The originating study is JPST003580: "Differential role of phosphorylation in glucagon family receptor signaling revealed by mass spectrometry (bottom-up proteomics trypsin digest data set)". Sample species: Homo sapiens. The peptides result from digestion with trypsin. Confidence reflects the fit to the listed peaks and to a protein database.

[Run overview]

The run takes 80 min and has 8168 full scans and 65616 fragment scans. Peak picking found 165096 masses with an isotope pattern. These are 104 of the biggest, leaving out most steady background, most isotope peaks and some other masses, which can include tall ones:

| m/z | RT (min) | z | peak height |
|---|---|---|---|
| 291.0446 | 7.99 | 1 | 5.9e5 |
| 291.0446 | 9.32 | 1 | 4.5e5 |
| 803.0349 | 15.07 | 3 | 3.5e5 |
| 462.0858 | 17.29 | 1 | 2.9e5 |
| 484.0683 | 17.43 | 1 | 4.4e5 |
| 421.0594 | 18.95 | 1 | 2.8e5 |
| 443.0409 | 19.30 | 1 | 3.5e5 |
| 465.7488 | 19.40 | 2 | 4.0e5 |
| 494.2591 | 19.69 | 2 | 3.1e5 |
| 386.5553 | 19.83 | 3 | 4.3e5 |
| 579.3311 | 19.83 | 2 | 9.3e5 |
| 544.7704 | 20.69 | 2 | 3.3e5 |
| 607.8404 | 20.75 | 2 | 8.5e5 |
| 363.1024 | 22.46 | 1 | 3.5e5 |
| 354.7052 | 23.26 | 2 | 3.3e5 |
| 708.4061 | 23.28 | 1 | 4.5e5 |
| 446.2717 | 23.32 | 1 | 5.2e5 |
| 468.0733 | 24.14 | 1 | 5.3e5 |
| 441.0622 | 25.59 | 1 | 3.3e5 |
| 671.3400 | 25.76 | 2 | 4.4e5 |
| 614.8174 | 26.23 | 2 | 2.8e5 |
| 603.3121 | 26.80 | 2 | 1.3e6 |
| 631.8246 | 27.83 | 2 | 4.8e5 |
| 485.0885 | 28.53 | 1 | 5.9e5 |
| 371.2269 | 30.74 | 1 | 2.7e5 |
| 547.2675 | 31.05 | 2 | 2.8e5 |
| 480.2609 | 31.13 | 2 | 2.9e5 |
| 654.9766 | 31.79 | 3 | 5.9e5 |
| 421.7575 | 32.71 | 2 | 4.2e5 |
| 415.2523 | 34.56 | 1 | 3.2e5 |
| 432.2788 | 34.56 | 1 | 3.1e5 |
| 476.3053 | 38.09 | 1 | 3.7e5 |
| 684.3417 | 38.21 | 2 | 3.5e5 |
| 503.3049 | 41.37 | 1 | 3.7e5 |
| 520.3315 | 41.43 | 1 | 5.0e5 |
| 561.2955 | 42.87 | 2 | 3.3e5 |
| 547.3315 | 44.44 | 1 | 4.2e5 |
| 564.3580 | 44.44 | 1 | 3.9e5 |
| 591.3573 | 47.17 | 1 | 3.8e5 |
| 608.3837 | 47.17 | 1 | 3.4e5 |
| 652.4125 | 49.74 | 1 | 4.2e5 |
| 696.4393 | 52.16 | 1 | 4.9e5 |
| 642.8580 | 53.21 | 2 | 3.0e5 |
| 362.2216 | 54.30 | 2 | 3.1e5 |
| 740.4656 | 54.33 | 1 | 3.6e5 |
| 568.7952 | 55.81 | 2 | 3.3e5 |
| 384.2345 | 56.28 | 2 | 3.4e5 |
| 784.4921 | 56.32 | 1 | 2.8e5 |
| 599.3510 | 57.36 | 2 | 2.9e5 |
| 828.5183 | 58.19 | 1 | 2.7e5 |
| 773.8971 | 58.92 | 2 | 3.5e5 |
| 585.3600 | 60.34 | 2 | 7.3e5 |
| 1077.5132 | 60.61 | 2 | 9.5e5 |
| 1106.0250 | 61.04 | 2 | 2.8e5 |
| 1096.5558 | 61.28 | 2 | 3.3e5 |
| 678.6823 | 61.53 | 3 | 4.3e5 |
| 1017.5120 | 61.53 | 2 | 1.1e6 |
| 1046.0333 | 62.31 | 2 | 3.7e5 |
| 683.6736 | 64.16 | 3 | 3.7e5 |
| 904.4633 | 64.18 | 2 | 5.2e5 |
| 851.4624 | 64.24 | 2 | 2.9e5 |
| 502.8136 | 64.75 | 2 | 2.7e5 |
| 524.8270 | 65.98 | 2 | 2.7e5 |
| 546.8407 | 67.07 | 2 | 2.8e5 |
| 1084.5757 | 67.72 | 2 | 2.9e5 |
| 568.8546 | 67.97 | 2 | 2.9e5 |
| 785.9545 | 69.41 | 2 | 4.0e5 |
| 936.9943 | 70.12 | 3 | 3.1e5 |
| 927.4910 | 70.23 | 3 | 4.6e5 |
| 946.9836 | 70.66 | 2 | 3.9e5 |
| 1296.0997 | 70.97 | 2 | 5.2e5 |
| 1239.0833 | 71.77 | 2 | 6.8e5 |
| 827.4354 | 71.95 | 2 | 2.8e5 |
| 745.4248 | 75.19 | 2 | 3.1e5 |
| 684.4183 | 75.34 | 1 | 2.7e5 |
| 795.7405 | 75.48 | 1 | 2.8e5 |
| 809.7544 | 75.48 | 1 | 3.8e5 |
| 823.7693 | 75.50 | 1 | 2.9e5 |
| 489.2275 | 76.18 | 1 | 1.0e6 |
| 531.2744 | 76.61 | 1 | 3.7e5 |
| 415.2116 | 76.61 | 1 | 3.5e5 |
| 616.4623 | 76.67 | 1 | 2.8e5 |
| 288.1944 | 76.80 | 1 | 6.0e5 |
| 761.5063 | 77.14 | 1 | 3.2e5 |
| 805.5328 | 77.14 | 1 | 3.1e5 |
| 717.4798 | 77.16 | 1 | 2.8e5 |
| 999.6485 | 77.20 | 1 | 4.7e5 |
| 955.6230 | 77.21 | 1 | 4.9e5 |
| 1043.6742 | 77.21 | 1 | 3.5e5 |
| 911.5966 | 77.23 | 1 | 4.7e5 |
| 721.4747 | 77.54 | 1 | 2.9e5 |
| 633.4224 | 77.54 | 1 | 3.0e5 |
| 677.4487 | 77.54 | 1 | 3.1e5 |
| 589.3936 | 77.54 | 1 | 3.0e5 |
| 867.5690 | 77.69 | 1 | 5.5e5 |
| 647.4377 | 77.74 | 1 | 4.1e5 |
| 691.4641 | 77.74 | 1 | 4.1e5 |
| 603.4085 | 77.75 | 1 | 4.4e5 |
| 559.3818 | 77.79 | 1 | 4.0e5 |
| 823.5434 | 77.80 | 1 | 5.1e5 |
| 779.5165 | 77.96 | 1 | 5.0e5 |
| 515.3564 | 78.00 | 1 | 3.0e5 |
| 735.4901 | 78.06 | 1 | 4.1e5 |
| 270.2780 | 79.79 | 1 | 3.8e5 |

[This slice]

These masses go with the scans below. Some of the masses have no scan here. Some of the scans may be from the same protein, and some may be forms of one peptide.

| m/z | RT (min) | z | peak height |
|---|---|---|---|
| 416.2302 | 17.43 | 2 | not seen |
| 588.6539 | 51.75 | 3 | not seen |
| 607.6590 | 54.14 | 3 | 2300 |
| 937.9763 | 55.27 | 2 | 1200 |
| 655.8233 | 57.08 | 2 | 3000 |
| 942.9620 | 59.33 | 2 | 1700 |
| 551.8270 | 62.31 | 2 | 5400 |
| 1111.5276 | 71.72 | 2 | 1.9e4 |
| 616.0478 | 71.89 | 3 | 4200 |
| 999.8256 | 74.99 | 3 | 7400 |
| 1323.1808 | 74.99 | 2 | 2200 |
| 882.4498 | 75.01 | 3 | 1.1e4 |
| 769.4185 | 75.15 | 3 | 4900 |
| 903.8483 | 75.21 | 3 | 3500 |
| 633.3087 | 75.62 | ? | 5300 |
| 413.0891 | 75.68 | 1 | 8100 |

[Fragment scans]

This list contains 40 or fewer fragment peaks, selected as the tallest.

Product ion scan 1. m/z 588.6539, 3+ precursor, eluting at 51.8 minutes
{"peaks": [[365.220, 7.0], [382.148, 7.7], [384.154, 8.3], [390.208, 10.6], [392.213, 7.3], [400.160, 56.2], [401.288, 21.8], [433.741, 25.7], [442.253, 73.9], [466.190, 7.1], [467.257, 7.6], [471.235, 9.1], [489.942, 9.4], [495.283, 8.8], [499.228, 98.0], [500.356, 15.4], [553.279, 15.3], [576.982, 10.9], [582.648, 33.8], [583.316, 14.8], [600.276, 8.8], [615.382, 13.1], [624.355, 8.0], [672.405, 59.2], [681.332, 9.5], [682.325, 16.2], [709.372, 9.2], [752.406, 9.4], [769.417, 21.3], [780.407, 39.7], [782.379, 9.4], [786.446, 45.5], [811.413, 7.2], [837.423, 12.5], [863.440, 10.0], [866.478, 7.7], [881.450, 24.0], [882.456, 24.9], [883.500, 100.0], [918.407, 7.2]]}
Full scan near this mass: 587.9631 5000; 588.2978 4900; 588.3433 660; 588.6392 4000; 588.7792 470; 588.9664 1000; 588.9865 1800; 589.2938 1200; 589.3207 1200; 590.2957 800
Best match: FDHVPLATPNGDVLIR
Confidence: firm
Competing matches: none
From: ATP-binding cassette sub-family D member 3 (ABCD3, P28288)
Annotation:
m/z 883.500: y8+
m/z 499.228: b4+
m/z 442.253: y8++
m/z 672.405: y6+
m/z 400.160: b3+
m/z 786.446: y7+
m/z 780.407: b7+
m/z 582.648: precursor-H2O+++
m/z 433.741: y8-NH3++
m/z 882.456: b8+ iso1
m/z 881.450: b8+
m/z 401.288: y3+
m/z 769.417: y7-NH3+
m/z 682.325: b13++
m/z 500.356: y4+
m/z 615.382: y5+
m/z 863.440: b8-H2O+
m/z 752.406: a7+
m/z 709.372: b6+
m/z 471.235: a4+
m/z 384.154: PNGD internal
m/z 624.355: y12-H2O++
m/z 382.148: b3-H2O+
m/z 866.478: y8-NH3+

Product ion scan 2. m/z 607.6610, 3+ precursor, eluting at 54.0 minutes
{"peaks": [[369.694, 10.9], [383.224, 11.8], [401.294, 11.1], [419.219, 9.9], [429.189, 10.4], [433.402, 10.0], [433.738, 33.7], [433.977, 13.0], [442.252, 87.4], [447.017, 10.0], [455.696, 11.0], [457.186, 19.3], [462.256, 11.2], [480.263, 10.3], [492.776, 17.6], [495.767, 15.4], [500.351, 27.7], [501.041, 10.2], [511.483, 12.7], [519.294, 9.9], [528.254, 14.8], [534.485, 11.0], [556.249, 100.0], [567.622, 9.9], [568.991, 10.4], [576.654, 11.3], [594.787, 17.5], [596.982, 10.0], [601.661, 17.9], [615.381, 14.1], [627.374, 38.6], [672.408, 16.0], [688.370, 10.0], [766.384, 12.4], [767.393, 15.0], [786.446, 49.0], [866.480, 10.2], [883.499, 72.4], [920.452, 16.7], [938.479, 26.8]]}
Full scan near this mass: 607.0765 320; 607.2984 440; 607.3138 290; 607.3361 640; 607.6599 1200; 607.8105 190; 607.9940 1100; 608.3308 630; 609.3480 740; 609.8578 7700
Best match: [+57.0215]-FDHVPLATPNGDVLIR
Confidence: tentative
Competing matches: FDH[+57.0215]VPLATPNGDVLIR (speculative)
From: ATP-binding cassette sub-family D member 3 (ABCD3, P28288), if the peptide is right
Annotation for the leading candidate:
m/z 556.249: b4+
m/z 442.252: y8++
m/z 883.499: y8+
m/z 786.446: y7+
m/z 433.738: y8-NH3++
m/z 500.351: y4+
m/z 938.479: b8+
m/z 457.186: b3+
m/z 601.661: precursor-H2O+++
m/z 492.776: y9++
m/z 594.787: b11-H2O++
m/z 920.452: b8-H2O+
m/z 672.408: y6+
m/z 767.393: b14++
m/z 528.254: a4+
m/z 615.381: y5+
m/z 766.384: b6+
m/z 401.294: y3+
m/z 429.189: a3+
m/z 866.480: y8-NH3+
m/z 419.219: b7++
m/z 519.294: y10-H2O++

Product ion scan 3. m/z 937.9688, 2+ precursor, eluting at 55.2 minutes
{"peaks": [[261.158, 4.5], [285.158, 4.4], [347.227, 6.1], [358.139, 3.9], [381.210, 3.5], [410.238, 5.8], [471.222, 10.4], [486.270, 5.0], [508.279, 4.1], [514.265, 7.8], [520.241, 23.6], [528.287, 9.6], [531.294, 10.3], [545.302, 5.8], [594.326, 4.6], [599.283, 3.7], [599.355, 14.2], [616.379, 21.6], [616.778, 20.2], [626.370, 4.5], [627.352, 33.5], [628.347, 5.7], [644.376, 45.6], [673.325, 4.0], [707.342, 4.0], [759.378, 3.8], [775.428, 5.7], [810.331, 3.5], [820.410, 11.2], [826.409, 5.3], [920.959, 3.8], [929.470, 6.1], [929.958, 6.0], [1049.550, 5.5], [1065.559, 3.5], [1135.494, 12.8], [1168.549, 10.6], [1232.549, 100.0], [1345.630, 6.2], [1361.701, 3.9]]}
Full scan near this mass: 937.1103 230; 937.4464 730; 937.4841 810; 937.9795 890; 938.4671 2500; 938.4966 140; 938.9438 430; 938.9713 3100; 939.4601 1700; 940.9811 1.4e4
Best match: no reliable match

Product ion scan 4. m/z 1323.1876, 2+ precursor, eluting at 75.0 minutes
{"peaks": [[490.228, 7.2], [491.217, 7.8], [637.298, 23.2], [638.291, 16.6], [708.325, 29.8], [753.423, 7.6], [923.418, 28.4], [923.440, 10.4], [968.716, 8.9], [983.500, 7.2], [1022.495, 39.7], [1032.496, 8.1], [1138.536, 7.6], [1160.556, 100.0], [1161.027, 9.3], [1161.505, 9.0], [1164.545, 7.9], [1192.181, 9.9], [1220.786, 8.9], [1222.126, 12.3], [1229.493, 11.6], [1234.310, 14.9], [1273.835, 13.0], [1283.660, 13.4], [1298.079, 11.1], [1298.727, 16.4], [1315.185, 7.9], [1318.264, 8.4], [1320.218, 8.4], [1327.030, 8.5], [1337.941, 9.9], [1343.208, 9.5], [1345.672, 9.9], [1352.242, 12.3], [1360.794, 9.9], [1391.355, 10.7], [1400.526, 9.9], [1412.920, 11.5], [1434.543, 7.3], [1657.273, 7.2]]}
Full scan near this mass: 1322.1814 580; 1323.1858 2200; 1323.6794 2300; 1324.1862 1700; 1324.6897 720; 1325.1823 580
Best match: VLLPLGC[+57.0215]LSEAEELVVGSAAFGEER
Confidence: good
Competing matches: none
From: Peroxisome assembly protein 26 (PEX26, Q7Z412)
Annotation:
m/z 1160.556: y22++
m/z 1022.495: y10+
m/z 708.325: y6+
m/z 923.418: y9+
m/z 637.298: y5+
m/z 1345.672: y13-H2O+
m/z 753.423: b7+
m/z 490.228: y4+

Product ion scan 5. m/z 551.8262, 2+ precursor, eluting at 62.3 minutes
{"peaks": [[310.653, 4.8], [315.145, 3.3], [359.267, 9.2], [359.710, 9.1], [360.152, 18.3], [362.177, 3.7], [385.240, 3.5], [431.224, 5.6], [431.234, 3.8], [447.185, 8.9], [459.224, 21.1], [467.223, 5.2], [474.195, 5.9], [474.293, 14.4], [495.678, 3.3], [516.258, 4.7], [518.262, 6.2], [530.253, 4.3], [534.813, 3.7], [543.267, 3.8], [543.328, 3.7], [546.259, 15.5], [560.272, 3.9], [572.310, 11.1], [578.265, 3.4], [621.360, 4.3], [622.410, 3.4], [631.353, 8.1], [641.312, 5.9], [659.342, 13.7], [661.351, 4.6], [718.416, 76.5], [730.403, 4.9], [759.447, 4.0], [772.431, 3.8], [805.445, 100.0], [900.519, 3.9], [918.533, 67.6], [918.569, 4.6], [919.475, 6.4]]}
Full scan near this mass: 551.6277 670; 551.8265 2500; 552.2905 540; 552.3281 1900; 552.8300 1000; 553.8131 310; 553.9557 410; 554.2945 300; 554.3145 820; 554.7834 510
Best match: ALISPFDVIK
Confidence: firm
Competing matches: none
From: Mitochondrial thiamine pyrophosphate carrier (SLC25A19, Q9HC21)
Annotation:
m/z 805.445: y7+
m/z 718.416: y6+
m/z 918.533: y8+
m/z 459.224: PFDV internal
m/z 474.293: y4+
m/z 572.310: PFDVI internal
m/z 359.267: y3+
m/z 359.710: y6++
m/z 447.185: SPFD internal
m/z 621.360: y5+
m/z 900.519: y8-H2O+
m/z 385.240: b4+

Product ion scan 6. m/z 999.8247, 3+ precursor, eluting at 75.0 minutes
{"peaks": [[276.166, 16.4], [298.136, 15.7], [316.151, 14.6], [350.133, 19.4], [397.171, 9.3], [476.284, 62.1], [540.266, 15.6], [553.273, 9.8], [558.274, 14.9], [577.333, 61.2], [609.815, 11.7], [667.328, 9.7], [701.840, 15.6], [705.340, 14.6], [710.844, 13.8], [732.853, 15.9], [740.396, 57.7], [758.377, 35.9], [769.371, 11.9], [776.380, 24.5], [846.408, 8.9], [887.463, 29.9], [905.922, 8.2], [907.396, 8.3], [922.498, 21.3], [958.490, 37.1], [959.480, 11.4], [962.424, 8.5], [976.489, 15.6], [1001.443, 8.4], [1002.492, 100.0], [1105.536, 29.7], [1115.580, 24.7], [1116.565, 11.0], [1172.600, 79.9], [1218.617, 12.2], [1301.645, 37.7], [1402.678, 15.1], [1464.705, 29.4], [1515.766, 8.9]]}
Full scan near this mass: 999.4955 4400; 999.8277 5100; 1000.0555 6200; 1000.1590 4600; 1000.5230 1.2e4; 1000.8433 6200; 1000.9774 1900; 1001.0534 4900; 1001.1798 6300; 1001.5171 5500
Best match: TLSSSTQASIEIDSLYEGIDFYTSITR
Confidence: firm
Competing matches: none
From: Heat shock cognate 71 kDa protein (HSPA8, P11142)
Annotation:
m/z 1002.492: y8+
m/z 1172.600: y10+
m/z 476.284: y4+
m/z 577.333: y5+
m/z 740.396: y6+
m/z 1301.645: y11+
m/z 958.490: b10-H2O+
m/z 758.377: b8-H2O+
m/z 887.463: y7+
m/z 1105.536: b11+
m/z 1464.705: y12+
m/z 1115.580: y9+
m/z 776.380: b8+
m/z 350.133: YEG internal
m/z 276.166: y2+
m/z 732.853: y12++
m/z 976.489: b10+
m/z 1402.678: b14-H2O+
m/z 705.340: b7+
m/z 316.151: IDS internal
m/z 1218.617: b12+
m/z 959.480: b10-NH3+
m/z 1515.766: b15-H2O+

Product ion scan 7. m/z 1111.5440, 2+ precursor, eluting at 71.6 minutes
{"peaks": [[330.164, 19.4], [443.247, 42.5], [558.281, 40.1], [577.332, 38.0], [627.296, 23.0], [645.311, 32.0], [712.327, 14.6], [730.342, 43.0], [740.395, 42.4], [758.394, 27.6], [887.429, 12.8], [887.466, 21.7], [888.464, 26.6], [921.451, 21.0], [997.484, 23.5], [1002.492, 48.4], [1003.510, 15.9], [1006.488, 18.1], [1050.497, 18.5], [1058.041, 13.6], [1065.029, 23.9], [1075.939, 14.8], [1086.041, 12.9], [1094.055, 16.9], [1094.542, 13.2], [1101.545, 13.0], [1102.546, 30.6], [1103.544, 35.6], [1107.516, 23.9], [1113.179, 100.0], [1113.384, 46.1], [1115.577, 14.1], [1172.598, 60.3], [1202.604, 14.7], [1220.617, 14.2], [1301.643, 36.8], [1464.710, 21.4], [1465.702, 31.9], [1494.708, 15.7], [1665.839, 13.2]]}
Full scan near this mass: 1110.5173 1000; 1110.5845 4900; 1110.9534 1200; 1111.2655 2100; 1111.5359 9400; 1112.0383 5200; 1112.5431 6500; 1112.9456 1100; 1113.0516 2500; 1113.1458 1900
Against scan 6, the neutral mass is about 775.38 Da lighter. The peaks in common include scan 6's y5+, y6+, y7+, y8+, y9+, y10+, y11+ and y12+. Shifted by that mass: scan 6's b11+ to 330.164 (b3+ here), b12+ to 443.247 (b4+ here).
Best match: SIEIDSLYEGIDFYTSITR
Confidence: firm
Competing matches: none
From: Heat shock cognate 71 kDa protein (HSPA8, P11142)
Annotation:
m/z 1172.598: y10+
m/z 1002.492: y8+
m/z 443.247: b4+
m/z 740.395: y6+
m/z 558.281: b5+
m/z 577.332: y5+
m/z 1301.643: y11+
m/z 645.311: b6+
m/z 1465.702: y12+ iso1
m/z 1102.546: precursor-H2O++
m/z 758.394: b7+
m/z 1107.516: b10+
m/z 627.296: b6-H2O+
m/z 887.466: y7+
m/z 1464.710: y12+
m/z 921.451: b8+
m/z 330.164: b3+
m/z 1050.497: b9+
m/z 1202.604: b11-H2O+
m/z 1220.617: b11+
m/z 1115.577: y9+

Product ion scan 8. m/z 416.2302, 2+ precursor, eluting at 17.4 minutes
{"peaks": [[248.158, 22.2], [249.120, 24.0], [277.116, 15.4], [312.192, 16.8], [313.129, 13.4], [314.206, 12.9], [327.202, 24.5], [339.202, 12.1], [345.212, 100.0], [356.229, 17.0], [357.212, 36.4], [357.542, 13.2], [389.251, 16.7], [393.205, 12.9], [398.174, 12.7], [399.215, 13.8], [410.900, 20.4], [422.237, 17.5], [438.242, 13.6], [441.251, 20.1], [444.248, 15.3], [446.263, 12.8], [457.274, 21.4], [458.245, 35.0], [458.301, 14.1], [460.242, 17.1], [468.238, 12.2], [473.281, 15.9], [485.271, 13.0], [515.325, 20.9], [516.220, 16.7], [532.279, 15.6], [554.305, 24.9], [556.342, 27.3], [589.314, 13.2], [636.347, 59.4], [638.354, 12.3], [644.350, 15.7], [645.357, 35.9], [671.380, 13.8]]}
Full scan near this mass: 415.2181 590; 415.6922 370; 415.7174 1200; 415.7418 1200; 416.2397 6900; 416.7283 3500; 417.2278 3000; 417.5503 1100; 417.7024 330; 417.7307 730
Best match: [+57.0215]-NTTIPTK
Confidence: tentative
Competing matches: none
From: Heat shock cognate 71 kDa protein (HSPA8, P11142) (or a close relative), if the peptide is right
Annotation:
m/z 345.212: y3+
m/z 327.202: y3-H2O+
m/z 248.158: y2+
m/z 458.301: y4+

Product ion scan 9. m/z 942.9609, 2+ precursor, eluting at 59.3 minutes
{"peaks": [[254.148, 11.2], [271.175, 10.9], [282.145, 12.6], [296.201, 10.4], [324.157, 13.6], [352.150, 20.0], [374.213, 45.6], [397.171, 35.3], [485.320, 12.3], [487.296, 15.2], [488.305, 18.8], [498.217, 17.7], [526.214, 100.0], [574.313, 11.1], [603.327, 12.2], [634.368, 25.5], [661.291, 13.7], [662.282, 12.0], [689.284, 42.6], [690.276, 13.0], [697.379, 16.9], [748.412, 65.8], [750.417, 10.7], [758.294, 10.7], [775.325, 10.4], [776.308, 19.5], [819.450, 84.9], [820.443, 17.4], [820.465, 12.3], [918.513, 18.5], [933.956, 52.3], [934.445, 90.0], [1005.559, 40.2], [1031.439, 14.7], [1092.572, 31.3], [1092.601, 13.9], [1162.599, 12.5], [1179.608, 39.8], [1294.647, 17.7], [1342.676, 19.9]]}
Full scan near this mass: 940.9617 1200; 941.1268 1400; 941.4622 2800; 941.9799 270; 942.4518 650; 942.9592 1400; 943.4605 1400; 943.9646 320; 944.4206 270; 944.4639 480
Best match: unidentified

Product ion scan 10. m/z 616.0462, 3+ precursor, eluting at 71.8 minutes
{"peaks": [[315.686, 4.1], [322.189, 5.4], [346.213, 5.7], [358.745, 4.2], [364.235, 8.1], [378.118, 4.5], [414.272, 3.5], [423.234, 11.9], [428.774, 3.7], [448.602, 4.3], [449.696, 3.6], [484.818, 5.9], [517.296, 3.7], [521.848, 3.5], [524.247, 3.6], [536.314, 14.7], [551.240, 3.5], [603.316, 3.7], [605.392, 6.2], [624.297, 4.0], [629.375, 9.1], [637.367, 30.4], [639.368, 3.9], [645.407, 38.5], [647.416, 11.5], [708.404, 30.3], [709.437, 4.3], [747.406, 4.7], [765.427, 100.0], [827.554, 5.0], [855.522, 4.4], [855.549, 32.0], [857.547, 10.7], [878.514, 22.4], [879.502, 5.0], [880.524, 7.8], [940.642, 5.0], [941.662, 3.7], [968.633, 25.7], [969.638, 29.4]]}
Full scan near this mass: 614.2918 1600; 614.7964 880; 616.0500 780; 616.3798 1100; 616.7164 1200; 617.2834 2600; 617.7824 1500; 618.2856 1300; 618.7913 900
Best match: LLHPALPLLLGATLTFR
Confidence: firm
Competing matches: none
From: TLC domain-containing protein 1 (TLCD1, Q96CP7)
Annotation:
m/z 765.427: y7+
m/z 645.407: b6+
m/z 855.549: b8+
m/z 637.367: y5+
m/z 708.404: y6+
m/z 969.638: b9+ iso1
m/z 968.633: b9+
m/z 878.514: y8+
m/z 536.314: y4+
m/z 423.234: y3+
m/z 364.235: b3+
m/z 605.392: b12++
m/z 484.818: b9++
m/z 322.189: y2+
m/z 827.554: a8+
m/z 940.642: a9+
m/z 747.406: y7-H2O+

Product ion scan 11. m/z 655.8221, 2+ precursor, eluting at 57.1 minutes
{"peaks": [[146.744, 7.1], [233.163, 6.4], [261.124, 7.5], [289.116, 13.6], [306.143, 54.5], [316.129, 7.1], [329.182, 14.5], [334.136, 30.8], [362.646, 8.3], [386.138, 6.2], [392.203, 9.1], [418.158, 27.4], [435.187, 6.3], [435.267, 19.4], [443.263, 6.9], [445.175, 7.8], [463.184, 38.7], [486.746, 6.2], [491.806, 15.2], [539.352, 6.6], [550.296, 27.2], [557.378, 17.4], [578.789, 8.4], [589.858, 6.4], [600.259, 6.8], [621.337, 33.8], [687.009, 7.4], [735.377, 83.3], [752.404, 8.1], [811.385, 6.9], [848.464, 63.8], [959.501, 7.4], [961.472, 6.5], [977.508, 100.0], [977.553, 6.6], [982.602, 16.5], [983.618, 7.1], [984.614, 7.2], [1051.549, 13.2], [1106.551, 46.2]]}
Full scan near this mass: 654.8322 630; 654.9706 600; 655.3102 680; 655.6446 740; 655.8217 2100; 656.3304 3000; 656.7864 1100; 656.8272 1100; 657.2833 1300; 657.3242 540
Best match: [+57.0215]-FEELNADLFR
Confidence: good
Competing matches: none
From: Heat shock cognate 71 kDa protein (HSPA8, P11142) (or a close relative)
Annotation:
m/z 977.508: y8+
m/z 735.377: y6+
m/z 848.464: y7+
m/z 306.143: a2+
m/z 1106.551: y9+
m/z 463.184: b3+
m/z 621.337: y5+
m/z 334.136: b2+
m/z 550.296: y4+
m/z 435.267: y3+
m/z 445.175: b3-H2O+
m/z 959.501: y8-H2O+
m/z 316.129: b2-H2O+
m/z 435.187: a3+

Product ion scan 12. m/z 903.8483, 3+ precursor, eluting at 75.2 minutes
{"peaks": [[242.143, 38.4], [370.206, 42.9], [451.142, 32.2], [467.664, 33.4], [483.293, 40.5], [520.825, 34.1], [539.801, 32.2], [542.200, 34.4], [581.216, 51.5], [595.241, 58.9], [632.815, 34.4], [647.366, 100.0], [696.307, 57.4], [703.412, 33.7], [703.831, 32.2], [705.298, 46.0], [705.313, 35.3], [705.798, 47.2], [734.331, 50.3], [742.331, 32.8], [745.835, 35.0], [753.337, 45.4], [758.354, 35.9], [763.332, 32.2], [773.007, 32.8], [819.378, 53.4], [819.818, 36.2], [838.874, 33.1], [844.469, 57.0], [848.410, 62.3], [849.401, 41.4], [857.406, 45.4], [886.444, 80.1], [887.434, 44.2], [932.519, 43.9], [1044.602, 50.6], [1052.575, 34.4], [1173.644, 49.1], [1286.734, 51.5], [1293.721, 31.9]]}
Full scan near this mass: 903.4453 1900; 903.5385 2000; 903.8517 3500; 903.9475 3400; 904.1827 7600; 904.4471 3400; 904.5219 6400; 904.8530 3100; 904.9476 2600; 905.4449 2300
Best match: IQQLVQDIASLTLLEISDLNELLK
Confidence: good
Competing matches: none
From: Large ribosomal subunit protein bL12m (MRPL12, P52815)
Annotation:
m/z 844.469: y7+
m/z 1286.734: y11+
m/z 1044.602: y9+
m/z 1173.644: y10+
m/z 370.206: b3+
m/z 483.293: b4+
m/z 1293.721: b12-NH3+

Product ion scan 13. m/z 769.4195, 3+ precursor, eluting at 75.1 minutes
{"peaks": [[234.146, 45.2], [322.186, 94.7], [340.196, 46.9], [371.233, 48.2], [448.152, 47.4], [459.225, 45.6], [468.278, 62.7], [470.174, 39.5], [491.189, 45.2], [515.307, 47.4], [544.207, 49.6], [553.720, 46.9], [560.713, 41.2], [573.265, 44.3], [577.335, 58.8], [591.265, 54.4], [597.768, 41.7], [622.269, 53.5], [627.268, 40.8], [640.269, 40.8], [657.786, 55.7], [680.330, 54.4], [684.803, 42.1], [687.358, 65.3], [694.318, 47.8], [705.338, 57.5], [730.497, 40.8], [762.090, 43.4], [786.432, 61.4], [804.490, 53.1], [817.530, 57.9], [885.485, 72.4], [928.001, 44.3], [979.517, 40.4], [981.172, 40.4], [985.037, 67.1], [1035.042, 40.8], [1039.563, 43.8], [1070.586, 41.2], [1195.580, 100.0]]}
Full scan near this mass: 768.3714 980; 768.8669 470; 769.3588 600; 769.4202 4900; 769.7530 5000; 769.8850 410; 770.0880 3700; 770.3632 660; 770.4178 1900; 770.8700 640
Best match: APAVDLLEEAADLLVVHLDFR
Confidence: good
Competing matches: none
From: Peroxisome assembly protein 26 (PEX26, Q7Z412)
Annotation:
m/z 1195.580: b12+
m/z 322.186: y2+
m/z 885.485: y7+
m/z 687.358: y5+
m/z 786.432: y6+

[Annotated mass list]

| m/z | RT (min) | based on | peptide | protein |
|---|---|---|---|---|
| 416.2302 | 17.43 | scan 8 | [+57.0215]-NTTIPTK (only a guess) | HSPA8 (or a close relative), if the peptide is right |
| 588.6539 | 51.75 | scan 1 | FDHVPLATPNGDVLIR | ABCD3 |
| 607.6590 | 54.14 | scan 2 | [+57.0215]-FDHVPLATPNGDVLIR (only a guess) | ABCD3, if the peptide is right |
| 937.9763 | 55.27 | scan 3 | unassigned | - |
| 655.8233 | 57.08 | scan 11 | [+57.0215]-FEELNADLFR | HSPA8 (or a close relative) |
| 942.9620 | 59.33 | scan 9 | unassigned | - |
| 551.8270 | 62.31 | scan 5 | ALISPFDVIK | SLC25A19 |
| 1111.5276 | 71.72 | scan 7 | SIEIDSLYEGIDFYTSITR | HSPA8 |
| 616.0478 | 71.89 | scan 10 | LLHPALPLLLGATLTFR | TLCD1 |
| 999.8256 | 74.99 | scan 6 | TLSSSTQASIEIDSLYEGIDFYTSITR | HSPA8 |
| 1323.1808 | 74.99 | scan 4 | VLLPLGC[+57.0215]LSEAEELVVGSAAFGEER | PEX26 |
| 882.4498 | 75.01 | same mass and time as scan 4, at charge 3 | VLLPLGC[+57.0215]LSEAEELVVGSAAFGEER | PEX26 |
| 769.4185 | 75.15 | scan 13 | APAVDLLEEAADLLVVHLDFR | PEX26 |
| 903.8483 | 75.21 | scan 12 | IQQLVQDIASLTLLEISDLNELLK | MRPL12 |
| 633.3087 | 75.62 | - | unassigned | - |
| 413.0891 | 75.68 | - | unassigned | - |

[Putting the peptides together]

- Scans 4 and 13: 2 peptides of Peroxisome assembly protein 26 (PEX26, Q7Z412). These scans cover residues 32-52 and 167-191 of its 305 residues.
- Scans 6, 7 and 11: 3 peptides of Heat shock cognate 71 kDa protein (HSPA8, P11142). These scans cover residues 273-299 and 302-311 of its 646 residues. 1 of the peptides could also come from a close relative. Scan 8 may belong here too.